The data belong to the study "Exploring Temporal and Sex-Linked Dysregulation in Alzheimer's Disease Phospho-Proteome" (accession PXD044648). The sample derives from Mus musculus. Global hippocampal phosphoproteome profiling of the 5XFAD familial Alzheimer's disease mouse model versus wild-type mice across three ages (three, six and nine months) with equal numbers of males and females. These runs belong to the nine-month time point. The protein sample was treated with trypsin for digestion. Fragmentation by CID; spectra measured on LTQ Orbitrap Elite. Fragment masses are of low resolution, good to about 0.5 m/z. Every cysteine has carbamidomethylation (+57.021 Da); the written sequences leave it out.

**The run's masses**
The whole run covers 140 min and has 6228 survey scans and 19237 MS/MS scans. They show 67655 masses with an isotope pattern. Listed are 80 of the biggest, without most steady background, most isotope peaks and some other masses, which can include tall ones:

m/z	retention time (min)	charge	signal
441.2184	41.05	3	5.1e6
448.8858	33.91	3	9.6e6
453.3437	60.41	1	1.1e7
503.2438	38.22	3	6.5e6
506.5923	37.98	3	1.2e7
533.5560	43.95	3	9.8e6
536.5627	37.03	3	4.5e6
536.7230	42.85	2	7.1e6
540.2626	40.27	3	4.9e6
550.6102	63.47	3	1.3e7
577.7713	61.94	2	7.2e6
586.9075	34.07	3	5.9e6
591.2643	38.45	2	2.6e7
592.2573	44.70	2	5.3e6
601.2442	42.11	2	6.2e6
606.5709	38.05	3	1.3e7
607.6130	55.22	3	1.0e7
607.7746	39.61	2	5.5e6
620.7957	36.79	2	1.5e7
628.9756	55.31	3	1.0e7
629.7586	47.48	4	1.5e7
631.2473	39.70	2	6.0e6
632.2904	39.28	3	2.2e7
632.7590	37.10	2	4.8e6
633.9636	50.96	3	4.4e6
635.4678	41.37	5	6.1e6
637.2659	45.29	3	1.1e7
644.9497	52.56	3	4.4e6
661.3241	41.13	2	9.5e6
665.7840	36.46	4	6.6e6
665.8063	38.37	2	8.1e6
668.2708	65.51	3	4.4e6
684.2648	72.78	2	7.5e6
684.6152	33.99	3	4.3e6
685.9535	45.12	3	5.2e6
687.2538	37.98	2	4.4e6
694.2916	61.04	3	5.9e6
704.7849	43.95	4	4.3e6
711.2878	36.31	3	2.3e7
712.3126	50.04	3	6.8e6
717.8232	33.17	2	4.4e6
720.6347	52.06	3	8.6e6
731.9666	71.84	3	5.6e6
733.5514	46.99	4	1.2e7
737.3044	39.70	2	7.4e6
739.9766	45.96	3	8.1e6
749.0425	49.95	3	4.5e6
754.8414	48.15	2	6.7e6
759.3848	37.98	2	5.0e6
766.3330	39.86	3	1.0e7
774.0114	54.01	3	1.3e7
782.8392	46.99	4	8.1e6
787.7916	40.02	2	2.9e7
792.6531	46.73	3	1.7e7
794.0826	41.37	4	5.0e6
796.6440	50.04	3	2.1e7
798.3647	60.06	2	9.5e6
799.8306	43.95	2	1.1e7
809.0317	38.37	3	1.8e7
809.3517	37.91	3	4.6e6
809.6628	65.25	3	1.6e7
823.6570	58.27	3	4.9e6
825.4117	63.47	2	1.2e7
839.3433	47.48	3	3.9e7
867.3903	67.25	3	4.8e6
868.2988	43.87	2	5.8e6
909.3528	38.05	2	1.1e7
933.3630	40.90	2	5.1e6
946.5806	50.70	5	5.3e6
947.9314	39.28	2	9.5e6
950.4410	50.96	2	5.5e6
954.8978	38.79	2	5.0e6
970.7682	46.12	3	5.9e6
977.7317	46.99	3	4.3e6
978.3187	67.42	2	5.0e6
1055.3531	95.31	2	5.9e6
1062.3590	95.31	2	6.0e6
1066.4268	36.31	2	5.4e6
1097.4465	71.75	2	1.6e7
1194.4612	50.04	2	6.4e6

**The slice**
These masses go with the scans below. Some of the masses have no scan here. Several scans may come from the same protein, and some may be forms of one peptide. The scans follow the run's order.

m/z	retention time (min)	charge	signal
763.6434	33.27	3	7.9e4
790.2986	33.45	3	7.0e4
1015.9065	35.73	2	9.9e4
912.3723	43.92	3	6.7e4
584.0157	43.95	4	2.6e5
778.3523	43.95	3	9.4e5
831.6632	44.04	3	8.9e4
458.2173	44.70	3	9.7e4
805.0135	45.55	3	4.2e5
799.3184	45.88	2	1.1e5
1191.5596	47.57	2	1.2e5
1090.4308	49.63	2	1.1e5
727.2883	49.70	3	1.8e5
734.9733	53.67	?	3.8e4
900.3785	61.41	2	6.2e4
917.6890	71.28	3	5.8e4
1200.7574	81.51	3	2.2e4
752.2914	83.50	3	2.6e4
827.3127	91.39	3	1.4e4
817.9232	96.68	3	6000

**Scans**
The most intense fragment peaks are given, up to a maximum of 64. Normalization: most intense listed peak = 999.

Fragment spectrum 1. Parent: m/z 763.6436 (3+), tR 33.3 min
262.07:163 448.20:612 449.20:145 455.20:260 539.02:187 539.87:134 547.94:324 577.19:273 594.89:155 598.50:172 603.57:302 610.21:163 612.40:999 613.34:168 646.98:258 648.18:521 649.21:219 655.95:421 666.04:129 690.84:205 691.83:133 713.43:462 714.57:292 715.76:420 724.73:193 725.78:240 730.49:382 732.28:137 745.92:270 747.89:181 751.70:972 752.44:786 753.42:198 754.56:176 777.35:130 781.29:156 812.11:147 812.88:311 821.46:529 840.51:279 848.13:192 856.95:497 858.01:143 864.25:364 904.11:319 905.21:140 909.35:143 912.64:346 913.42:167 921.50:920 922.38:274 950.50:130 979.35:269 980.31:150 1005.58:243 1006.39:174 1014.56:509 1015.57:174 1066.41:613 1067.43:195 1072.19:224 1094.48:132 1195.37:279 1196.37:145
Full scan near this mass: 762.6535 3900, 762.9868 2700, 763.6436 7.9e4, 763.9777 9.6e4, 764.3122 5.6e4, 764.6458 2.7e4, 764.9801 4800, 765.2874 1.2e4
Marked peaks:
mz,ion
262.07,y2 +DK
448.20,y4 +GE
577.19,y5 +E
648.18,y6 +A
777.35,y7 +E
864.25,y8 +S
979.35,y9 +D
1066.41,y10 +S
1195.37,y11 +E
598.50,y11++
690.84,y13++ +GQ
840.51,y16++ +GNQ
904.11,y17++ +Q
610.21,b5
781.29,b7 +GN
909.35,b8 +Q
455.20,b8++
1094.48,b10 +GQ
547.94,b10++
612.40,b11++ +E
655.95,b12++ +S
713.43,b13++ +D
821.46,b15++ +SE
856.95,b16++ +A
921.50,b17++ +E
1014.56,b19++ +GE
1072.19,b20++ +D
745.92,y14-H2O++
747.89,b14-H2O++
812.11,y15++ or b15-H2O++
449.20,y4 isotope
980.31,y9 isotope
1067.43,y10 isotope
1196.37,y11 isotope
Top candidate: HQSEQGNQGQESDSEAEGEDK, probability 0.99
Protein: SPARC-like protein 1 (Sparcl1, P70663)

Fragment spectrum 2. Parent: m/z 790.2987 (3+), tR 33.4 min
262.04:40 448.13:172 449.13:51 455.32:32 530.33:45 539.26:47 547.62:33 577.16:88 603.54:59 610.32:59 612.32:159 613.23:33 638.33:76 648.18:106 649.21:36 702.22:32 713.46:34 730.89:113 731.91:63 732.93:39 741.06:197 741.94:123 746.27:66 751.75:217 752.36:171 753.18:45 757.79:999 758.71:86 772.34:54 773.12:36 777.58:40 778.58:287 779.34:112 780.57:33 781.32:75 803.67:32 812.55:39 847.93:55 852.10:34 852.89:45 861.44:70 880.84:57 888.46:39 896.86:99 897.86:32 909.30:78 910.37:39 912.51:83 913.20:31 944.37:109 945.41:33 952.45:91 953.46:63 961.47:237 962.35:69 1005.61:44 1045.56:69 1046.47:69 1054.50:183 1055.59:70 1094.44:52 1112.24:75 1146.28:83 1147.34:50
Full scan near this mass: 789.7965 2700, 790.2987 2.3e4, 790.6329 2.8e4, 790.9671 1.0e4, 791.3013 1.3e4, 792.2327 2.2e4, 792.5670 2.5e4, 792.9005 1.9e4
Compared with scan 1, the neutral mass is about 79.97 Da heavier. The peaks in common include that scan's b8, b10, b10++, b11++, y2, y4, y5 and y6. Shifted by that mass, divided by the ion's charge: scan 1's b16++ to 896.86, b17++ to 961.47, b19++ to 1054.50, y10 to 1146.28, y11++ to 638.33.
Marked peaks:
mz,ion
262.04,y2 +DK
448.13,y4 +GE
577.16,y5 +E
648.18,y6 +A
1146.28,y10
638.33,y11++ +E
702.22,y12++ +Q
730.89,y13++ +G
610.32,b5
781.32,b7 +GN
909.30,b8 +Q
1094.44,b10 +GQ
547.62,b10++
612.32,b11++ +E
896.86,b16++
961.47,b17++ +E
1054.50,b19++ +GE
847.93,b16-H3PO4++
912.51,b17-H3PO4++
952.45,b17-H2O++
1005.61,b19-H3PO4++
944.37,y17++ or y8
757.79,p-H3PO4+++
449.13,y4 isotope
910.37,b8 isotope
1147.34,y10 isotope
Top candidate: HQSEQGNQGQESDS(ph)EAEGEDK, probability 0.55; or HQSEQGNQGQES(ph)DSEAEGEDK, probability 0.45
Localization is not certain.
Protein: SPARC-like protein 1 (Sparcl1, P70663)

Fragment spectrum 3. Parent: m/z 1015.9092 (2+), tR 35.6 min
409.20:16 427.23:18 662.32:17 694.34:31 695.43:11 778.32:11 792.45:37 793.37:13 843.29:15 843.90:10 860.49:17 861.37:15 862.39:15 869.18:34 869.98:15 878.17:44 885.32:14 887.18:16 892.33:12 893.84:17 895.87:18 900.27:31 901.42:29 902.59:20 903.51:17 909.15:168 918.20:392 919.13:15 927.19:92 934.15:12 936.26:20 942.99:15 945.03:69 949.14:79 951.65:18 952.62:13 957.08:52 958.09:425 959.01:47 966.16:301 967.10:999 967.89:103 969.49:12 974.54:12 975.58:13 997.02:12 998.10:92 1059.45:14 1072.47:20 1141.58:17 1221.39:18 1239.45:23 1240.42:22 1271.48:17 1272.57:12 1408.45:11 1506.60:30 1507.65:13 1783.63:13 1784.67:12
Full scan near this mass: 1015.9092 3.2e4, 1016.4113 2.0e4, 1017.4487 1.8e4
Marked peaks:
mz,ion
1072.47,y9
1239.45,y10 +S(ph)
1506.60,y13 +PAV
792.45,b8
662.32,y6-H3PO4
974.54,y9-H3PO4
1141.58,y10-H3PO4
427.23,b5-H3PO4
694.34,b8-H3PO4
861.37,b9-H3PO4
967.10,p-H3PO4++
695.43,b8-H3PO4 isotope
793.37,b8 isotope
1507.65,y13 isotope
Top candidate: AGTKS(ph)PAVS(ph)PSKTS(ph)EDTK, probability 0.60; or AGTKS(ph)PAVS(ph)PSKT(ph)SEDTK, probability 0.25; or AGTKS(ph)PAVS(ph)PS(ph)KTSEDTK, probability 0.05
Localization is not certain.
Protein: Beta-adducin (Add2, Q9QYB8)

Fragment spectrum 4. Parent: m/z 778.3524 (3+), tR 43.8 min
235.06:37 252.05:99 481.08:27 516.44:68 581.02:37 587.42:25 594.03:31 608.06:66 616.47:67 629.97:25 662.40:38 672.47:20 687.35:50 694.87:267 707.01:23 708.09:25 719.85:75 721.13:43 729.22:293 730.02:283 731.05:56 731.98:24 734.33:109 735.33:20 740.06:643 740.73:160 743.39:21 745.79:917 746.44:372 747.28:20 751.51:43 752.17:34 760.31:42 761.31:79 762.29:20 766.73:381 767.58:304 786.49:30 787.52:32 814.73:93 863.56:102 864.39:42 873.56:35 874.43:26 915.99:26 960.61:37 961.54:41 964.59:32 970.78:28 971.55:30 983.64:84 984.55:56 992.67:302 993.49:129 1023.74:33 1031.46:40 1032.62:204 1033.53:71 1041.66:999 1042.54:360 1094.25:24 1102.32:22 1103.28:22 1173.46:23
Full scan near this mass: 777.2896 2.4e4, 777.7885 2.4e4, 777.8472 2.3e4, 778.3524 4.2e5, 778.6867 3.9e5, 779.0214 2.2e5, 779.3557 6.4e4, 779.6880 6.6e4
Marked peaks:
mz,ion
786.49,y9
873.56,y10 +S
1031.46,y12 +AS
863.56,y18++
1041.66,y22++
694.87,y22+++
252.05,b2 +NH
608.06,b6
1102.32,b10
1173.46,b11 +A
687.35,b13++ +EA
814.73,y18-H3PO4++
1032.62,y22-H2O++
734.33,y23-H2O+++
729.22,y8 or y16++
992.67,y21++ or y22-H3PO4++
745.79,p-H3PO4+++
Top candidate: NHPGSDTS(ph)PEAEASSGGGGVALKK, probability 0.85; or NHPGSDT(ph)SPEAEASSGGGGVALKK, probability 0.10
Localization is not certain.
Protein: Large neutral amino acids transporter small subunit 2 (Slc7a8, Q9QXW9)

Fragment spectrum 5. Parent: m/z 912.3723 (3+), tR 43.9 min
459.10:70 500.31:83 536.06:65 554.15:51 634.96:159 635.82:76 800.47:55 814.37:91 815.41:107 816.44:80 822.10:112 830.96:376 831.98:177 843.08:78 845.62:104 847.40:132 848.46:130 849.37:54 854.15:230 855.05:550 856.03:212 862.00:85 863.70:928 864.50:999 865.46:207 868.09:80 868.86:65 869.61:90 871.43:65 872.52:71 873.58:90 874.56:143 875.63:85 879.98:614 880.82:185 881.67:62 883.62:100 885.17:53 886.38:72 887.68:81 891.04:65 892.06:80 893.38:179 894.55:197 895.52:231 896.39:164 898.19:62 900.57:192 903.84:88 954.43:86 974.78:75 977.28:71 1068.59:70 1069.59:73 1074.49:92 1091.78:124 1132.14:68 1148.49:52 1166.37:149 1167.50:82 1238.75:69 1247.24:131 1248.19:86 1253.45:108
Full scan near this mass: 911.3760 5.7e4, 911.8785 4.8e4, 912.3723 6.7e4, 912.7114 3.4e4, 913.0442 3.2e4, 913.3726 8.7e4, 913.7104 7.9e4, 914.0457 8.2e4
Marked peaks:
mz,ion
815.41,y8
500.31,y10++ +PS
634.96,y13++ +PTA
830.96,y17++
883.62,y25+++
554.15,b5
872.52,y18-H3PO4++
977.28,b9-H3PO4
1074.49,b10-H3PO4
1091.78,y21++ or b22-H3PO4++
879.98,p-H3PO4+++
Top candidate: SS(ph)PDSPENT(ph)PPPTPTAPSSGSQHSGR, probability 0.30; or SSPDS(ph)PENT(ph)PPPTPTAPSSGSQHSGR, probability 0.25; or S(ph)SPDSPENT(ph)PPPTPTAPSSGSQHSGR, probability 0.15; or SS(ph)PDS(ph)PENTPPPTPTAPSSGSQHSGR, probability 0.05
Localization is not certain.
Protein: SPT3, SAGA and STAGA complex component (Supt3, B0QZW4), if the peptide is right

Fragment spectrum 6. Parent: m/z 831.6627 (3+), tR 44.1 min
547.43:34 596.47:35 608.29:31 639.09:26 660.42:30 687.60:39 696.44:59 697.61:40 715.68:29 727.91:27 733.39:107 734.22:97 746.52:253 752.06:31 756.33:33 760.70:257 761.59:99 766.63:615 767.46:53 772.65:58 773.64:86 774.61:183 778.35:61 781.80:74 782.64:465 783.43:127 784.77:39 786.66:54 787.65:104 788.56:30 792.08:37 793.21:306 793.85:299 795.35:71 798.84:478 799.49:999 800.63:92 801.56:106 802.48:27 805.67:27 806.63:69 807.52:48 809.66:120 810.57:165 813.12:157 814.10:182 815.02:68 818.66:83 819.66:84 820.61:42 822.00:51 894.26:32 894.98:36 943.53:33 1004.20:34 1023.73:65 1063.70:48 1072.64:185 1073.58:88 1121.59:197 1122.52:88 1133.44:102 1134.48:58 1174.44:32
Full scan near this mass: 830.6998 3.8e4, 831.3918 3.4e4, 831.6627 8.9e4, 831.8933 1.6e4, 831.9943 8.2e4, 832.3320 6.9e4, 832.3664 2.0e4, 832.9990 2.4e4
Relative to scan 4, this peptide measures about 159.93 Da heavier. Shared peaks include that scan's b6. Shifted by that mass, divided by the ion's charge: that scan's y18++ to 943.53, y22++ to 1121.59.
Marked peaks:
mz,ion
696.44,y14++
809.66,y16++ +PE
943.53,y18++ +TS(ph)
1121.59,y22++
793.85,y23+++ +H
608.29,b6
547.43,y12-H3PO4++
778.35,b8-H3PO4
760.70,y15++ or y16-H3PO4++
1072.64,y22-H3PO4++ or y21++
799.49,p-H3PO4+++
Top candidate: NHPGSDTS(ph)PEAEAS(ph)S(ph)GGGGVALKK, probability 0.70; or NHPGSDT(ph)SPEAEAS(ph)S(ph)GGGGVALKK, probability 0.15
Localization is not certain.
Protein: Large neutral amino acids transporter small subunit 2 (Slc7a8, Q9QXW9)

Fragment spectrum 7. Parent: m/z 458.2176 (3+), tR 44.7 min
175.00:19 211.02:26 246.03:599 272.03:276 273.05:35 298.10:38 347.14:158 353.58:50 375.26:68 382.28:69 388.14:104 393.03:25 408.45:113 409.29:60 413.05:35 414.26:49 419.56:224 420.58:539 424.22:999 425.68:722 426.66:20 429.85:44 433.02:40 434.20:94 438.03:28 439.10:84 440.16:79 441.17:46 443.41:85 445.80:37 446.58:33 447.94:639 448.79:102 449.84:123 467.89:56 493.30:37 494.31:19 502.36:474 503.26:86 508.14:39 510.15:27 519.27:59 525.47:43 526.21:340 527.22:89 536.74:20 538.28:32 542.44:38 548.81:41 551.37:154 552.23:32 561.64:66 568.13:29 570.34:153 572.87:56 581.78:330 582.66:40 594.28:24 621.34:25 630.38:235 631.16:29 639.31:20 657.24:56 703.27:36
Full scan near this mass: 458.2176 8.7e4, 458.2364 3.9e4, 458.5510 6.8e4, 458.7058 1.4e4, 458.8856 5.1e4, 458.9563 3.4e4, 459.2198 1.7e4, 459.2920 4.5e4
Marked peaks:
mz,ion
175.00,y1 +R
272.03,y2 +P
439.10,y3 +S(ph)
424.22,y6++ +HRD
538.28,y8++ +LD
581.78,y9++ +S
630.38,y10++ +P
420.58,y10+++
211.02,b2 +LP
298.10,b3 +S
526.21,b5 +LD
551.37,b9++
502.36,b9-H3PO4++
388.14,y9+++ or y10-H3PO4+++
425.68,p-H3PO4+++
527.22,b5 isotope
Top candidate: LPSLDHRDS(ph)PR, probability 0.80
Protein: Rho guanine nucleotide exchange factor 17 (Arhgef17, Q80U35), if the peptide is right

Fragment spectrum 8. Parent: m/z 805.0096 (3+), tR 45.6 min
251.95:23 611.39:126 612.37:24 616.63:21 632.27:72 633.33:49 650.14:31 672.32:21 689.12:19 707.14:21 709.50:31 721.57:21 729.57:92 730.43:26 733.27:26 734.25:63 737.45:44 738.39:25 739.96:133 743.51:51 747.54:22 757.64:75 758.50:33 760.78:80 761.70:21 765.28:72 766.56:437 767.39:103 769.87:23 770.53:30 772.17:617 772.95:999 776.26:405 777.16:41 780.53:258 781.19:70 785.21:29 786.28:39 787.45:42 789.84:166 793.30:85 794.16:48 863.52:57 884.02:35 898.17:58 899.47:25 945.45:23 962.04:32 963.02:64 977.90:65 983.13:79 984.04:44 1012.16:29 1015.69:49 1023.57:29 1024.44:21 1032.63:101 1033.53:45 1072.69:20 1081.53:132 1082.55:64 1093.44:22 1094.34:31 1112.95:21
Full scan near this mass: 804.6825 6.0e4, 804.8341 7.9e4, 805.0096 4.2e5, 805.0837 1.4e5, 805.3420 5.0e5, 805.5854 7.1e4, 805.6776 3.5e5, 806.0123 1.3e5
Marked peaks:
mz,ion
863.52,y18++
1081.53,y22++
977.90,b20++
765.28,b15-H3PO4++
729.57,y8 or y16++
1032.63,y22-H3PO4++ or y21++
Top candidate: NHPGS(ph)DTS(ph)PEAEASSGGGGVALKK, probability 0.25; or NHPGSDTS(ph)PEAEAS(ph)SGGGGVALKK, probability 0.20; or NHPGS(ph)DTSPEAEAS(ph)SGGGGVALKK, probability 0.15; or NHPGSDTS(ph)PEAEASS(ph)GGGGVALKK, probability 0.10
Localization is not certain.
Protein: Large neutral amino acids transporter small subunit 2 (Slc7a8, Q9QXW9), if the peptide is right

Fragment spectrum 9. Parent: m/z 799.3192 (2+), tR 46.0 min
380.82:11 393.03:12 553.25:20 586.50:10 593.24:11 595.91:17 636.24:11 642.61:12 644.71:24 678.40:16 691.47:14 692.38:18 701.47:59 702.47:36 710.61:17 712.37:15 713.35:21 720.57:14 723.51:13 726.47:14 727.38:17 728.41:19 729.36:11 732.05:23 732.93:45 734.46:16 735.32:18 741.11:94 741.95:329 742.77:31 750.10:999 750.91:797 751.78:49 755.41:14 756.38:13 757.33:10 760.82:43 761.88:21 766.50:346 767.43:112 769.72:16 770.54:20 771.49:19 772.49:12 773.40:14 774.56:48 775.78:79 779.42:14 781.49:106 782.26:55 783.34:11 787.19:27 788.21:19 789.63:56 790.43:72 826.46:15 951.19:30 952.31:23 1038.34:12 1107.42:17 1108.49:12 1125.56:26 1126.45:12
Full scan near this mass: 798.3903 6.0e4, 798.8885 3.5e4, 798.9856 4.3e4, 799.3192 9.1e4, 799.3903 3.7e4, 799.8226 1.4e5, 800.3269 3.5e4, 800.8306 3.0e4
Marked peaks:
mz,ion
727.38,b7-H3PO4
1125.56,a10
750.10,p-H3PO4++
790.43,p-H2O++
Top candidate: SRS(ph)PSTESQLMS(ph)K, probability 0.35; or S(ph)RSPSTESQLMS(ph)K, probability 0.20; or SRS(ph)PSTES(ph)QLMSK, probability 0.15; or S(ph)RSPSTES(ph)QLMSK, probability 0.05
Localization is not certain.
Protein: Beta-adducin (Add2, Q9QYB8), if the peptide is right

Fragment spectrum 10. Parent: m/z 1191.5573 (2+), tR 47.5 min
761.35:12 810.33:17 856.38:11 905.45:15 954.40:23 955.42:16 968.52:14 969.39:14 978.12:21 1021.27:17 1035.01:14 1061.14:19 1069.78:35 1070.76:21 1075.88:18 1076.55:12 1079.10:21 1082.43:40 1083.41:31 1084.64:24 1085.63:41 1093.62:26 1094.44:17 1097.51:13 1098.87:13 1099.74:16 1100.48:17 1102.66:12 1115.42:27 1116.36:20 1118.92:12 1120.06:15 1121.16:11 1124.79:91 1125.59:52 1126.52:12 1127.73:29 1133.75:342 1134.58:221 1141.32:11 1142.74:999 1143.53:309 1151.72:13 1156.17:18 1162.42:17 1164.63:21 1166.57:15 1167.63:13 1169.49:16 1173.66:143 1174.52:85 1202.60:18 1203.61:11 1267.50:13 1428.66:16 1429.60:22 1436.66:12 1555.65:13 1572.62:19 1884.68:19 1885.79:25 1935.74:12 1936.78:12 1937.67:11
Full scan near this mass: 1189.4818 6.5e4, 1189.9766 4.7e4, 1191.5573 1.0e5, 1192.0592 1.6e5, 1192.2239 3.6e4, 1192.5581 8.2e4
Marked peaks:
mz,ion
954.40,y9
1133.75,y22++
1115.42,b11
856.38,y9-H3PO4
1082.43,y11-H3PO4
1169.49,y12-H3PO4
1436.66,y15-H3PO4
1124.79,y22-H2O++
1142.74,p-H3PO4++
955.42,y9 isotope
1116.36,b11 isotope
Top candidate: DKTESVTSGPLSPEGSPSKS(ph)PSK, probability 0.65; or DKTESVTSGPLSPEGSPSKSPS(ph)K, probability 0.25; or DKTESVTSGPLSPEGSPS(ph)KSPSK, probability 0.05
Localization is not certain.
Protein: Beta-adducin (Add2, Q9QYB8)

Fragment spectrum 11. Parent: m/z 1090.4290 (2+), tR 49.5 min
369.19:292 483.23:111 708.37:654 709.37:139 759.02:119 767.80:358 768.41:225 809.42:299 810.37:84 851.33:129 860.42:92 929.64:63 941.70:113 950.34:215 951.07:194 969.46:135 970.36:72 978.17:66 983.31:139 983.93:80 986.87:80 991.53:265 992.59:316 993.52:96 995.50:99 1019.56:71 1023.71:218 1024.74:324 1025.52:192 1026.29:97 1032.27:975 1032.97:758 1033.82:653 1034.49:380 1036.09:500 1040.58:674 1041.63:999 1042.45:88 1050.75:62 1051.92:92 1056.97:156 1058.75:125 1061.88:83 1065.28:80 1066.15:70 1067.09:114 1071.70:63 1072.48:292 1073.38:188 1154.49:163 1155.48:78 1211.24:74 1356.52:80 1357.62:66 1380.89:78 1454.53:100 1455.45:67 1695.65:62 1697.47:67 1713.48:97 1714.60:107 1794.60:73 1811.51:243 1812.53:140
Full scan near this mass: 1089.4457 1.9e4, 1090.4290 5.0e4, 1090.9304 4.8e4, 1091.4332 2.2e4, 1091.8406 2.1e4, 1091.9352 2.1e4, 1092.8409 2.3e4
Marked peaks:
mz,ion
369.19,y3 +PPR
483.23,y4 +N
708.37,y6 +PQ
809.42,y7 +T
969.46,y8 +C
1040.58,y9 +A
1154.49,y11 +GG
767.80,y15++
851.33,y16++ +S(ph)
950.34,y18++ +PT
1026.29,b9
1211.24,b12 +GGA
1697.47,b16
1811.51,b17 +N
759.02,y15-H2O++
1065.28,b10-H2O
1454.53,b14-H2O
1794.60,b17-NH3
1041.63,p-H3PO4++
709.37,y6 isotope
810.37,y7 isotope
970.36,y8 isotope
1155.48,y11 isotope
1812.53,b17 isotope
Top candidate: (ac)-AS(ph)PTS(ph)PGPEGGACTPQNPPR, probability 0.95
Protein: Isoform 2 of Ankyrin-2 (Ank2, Q8C8R3-2)

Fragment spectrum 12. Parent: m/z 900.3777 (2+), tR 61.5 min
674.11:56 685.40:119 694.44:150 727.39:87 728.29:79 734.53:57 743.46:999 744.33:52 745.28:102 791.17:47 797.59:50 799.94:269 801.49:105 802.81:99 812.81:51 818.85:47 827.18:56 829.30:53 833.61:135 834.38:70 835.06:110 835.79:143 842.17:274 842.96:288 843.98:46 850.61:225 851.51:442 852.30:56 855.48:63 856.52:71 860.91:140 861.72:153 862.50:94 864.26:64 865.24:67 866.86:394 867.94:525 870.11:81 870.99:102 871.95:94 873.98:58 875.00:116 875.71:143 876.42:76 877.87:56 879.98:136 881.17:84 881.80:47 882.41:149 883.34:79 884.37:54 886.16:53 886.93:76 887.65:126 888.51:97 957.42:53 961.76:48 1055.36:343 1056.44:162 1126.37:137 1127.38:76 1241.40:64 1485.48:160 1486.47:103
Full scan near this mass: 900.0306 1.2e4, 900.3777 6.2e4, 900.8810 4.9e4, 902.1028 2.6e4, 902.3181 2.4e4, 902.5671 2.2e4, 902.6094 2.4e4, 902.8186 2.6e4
Marked peaks:
mz,ion
1055.36,y9
1126.37,y10 +A
1485.48,y13 +PFD
743.46,y13++
799.94,y14++ +L
674.11,b6
842.17,b8 +AP
727.39,b7-H2O
694.44,y13-H3PO4++ or y12++
745.28,b7 or y7-H3PO4
851.51,p-H3PO4++
1056.44,y9 isotope
1127.38,y10 isotope
1486.47,y13 isotope
Top candidate: NSLPFDAPDSS(ph)QEGQK, probability 0.50; or NSLPFDAPDS(ph)SQEGQK, probability 0.45
Localization is not certain.
Protein: Hyccin 2 (Hycc2, Q8C729)

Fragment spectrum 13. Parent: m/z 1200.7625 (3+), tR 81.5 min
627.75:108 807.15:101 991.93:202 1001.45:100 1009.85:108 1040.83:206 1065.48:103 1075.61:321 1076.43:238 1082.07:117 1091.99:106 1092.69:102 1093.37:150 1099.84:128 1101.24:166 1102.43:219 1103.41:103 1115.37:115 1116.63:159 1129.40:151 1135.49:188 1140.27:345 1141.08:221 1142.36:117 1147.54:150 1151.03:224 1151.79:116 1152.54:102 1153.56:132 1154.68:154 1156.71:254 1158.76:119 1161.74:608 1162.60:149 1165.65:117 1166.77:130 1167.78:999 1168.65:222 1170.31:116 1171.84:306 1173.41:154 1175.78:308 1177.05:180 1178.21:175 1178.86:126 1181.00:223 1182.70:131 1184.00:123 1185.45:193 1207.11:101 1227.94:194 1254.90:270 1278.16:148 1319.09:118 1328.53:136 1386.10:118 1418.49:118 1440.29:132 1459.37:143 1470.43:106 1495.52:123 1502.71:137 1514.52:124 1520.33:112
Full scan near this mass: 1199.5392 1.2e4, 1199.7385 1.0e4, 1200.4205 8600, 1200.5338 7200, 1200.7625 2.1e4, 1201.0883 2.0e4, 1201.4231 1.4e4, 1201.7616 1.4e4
Marked peaks:
mz,ion
1140.27,y22++
1520.33,b13
1227.94,b23++
1093.37,b10-H3PO4
1173.41,b10-H2O
1153.56,b22-H2O++
1178.86,b23-H3PO4++
1167.78,p-H3PO4+++
Top candidate: S(ph)DDTSDEDFVEEAGEEDGGSDGMGGDGS(ph)EFLQR selected as M+1, probability 0.15; or SDDTS(ph)DEDFVEEAGEEDGGSDGMGGDGS(ph)EFLQR selected as M+1, probability 0.10; or SDDT(ph)SDEDFVEEAGEEDGGSDGMGGDGS(ph)EFLQR selected as M+1, probability 0.05
Localization is not certain.
Protein: Protein HEXIM1 (Hexim1, Q8R409), if the peptide is right

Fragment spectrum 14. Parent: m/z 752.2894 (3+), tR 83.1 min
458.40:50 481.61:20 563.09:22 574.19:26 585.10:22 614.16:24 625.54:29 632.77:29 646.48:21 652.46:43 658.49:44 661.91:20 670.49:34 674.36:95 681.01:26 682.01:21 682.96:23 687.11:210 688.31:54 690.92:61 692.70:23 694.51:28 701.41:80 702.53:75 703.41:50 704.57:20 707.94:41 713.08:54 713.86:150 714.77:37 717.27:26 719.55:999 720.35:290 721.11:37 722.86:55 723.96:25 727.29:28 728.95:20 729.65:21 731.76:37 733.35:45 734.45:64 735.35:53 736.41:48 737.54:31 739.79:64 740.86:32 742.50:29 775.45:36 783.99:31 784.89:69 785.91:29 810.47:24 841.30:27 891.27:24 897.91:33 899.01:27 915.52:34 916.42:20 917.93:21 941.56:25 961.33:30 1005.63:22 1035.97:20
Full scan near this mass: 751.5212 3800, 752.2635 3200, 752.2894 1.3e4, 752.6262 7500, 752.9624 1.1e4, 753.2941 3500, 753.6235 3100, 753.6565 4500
Marked peaks: -
Top candidate: unknown

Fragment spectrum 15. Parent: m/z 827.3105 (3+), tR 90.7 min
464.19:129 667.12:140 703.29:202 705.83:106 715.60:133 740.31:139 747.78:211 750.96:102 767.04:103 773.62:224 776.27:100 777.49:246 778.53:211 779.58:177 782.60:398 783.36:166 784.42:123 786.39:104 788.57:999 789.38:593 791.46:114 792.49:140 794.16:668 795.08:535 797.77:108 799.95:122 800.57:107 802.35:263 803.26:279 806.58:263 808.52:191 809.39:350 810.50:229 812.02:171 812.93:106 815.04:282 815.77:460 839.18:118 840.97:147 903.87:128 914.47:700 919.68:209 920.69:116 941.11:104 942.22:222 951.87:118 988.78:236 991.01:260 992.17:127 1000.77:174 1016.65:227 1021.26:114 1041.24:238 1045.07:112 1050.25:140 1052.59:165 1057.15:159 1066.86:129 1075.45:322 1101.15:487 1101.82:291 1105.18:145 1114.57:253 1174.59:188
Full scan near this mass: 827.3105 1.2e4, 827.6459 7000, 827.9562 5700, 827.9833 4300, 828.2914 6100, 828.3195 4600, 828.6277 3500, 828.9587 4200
Marked peaks:
mz,ion
703.29,y7
773.62,y14++
1075.45,b19++
815.77,b14-H2O++
1050.25,b9 or y19++
Top candidate: SFFTDGS(ph)LDS(ph)WGTSEDADAPSK, probability 0.15; or S(ph)FFTDGSLDS(ph)WGTSEDADAPSK, probability 0.10; or SFFTDGS(ph)LDSWGTS(ph)EDADAPSK, probability 0.10; or SFFTDGS(ph)LDSWGT(ph)SEDADAPSK, probability 0.10
Localization is not certain.
Protein: Rho GTPase-activating protein 23 (Arhgap23, Q69ZH9), if the peptide is right

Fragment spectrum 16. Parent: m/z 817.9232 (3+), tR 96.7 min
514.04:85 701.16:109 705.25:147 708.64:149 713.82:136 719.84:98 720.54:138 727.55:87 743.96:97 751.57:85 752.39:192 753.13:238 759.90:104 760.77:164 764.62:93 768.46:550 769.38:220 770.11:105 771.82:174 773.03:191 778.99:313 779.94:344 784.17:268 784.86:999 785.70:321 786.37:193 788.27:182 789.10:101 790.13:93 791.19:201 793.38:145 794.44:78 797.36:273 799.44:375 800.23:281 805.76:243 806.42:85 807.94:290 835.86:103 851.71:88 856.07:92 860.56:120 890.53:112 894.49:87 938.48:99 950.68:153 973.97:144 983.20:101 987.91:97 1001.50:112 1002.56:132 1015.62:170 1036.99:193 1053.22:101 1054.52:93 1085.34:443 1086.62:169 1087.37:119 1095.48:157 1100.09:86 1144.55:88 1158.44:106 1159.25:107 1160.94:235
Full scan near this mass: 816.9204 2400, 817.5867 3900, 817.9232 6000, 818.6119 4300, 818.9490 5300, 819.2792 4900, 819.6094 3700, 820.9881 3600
Marked peaks: -
Top candidate: unknown

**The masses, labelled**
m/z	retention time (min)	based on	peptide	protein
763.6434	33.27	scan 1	HQSEQGNQGQESDSEAEGEDK	Sparcl1
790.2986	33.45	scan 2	HQSEQGNQGQESDS(ph)EAEGEDK (site uncertain)	Sparcl1
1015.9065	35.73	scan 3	AGTKS(ph)PAVS(ph)PSKTS(ph)EDTK (site uncertain)	Add2
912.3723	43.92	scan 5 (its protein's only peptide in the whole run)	SS(ph)PDSPENT(ph)PPPTPTAPSSGSQHSGR (only a guess)	Supt3, if the peptide is right (rests on one peptide)
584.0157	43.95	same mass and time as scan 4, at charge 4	NHPGSDTS(ph)PEAEASSGGGGVALKK (site uncertain)	Slc7a8
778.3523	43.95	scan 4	NHPGSDTS(ph)PEAEASSGGGGVALKK (site uncertain)	Slc7a8
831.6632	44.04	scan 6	NHPGSDTS(ph)PEAEAS(ph)S(ph)GGGGVALKK (site uncertain)	Slc7a8
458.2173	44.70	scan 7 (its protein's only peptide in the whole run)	LPSLDHRDS(ph)PR (uncertain)	Arhgef17, if the peptide is right (rests on one peptide)
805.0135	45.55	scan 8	NHPGS(ph)DTS(ph)PEAEASSGGGGVALKK (only a guess)	Slc7a8, if the peptide is right
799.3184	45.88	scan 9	SRS(ph)PSTESQLMS(ph)K (only a guess)	Add2, if the peptide is right
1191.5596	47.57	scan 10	DKTESVTSGPLSPEGSPSKS(ph)PSK (site uncertain)	Add2
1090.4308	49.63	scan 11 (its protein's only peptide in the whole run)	(ac)-AS(ph)PTS(ph)PGPEGGACTPQNPPR	Ank2 (rests on one peptide)
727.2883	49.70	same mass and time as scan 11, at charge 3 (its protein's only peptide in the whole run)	(ac)-AS(ph)PTS(ph)PGPEGGACTPQNPPR	Ank2 (rests on one peptide)
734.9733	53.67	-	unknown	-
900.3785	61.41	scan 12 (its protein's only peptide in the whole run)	NSLPFDAPDSS(ph)QEGQK (site uncertain)	Hycc2 (rests on one peptide)
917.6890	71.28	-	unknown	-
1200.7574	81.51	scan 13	S(ph)DDTSDEDFVEEAGEEDGGSDGMGGDGS(ph)EFLQR selected as M+1 (only a guess)	Hexim1, if the peptide is right
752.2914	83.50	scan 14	unknown	-
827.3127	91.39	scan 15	SFFTDGS(ph)LDS(ph)WGTSEDADAPSK (only a guess)	Arhgap23, if the peptide is right
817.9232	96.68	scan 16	unknown	-

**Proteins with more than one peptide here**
- Scans 3 and 10: 2 peptides of Beta-adducin (Add2, Q9QYB8). These scans cover residues 610-627 and 681-703 of its 725 residues. Scan 9 may belong here too.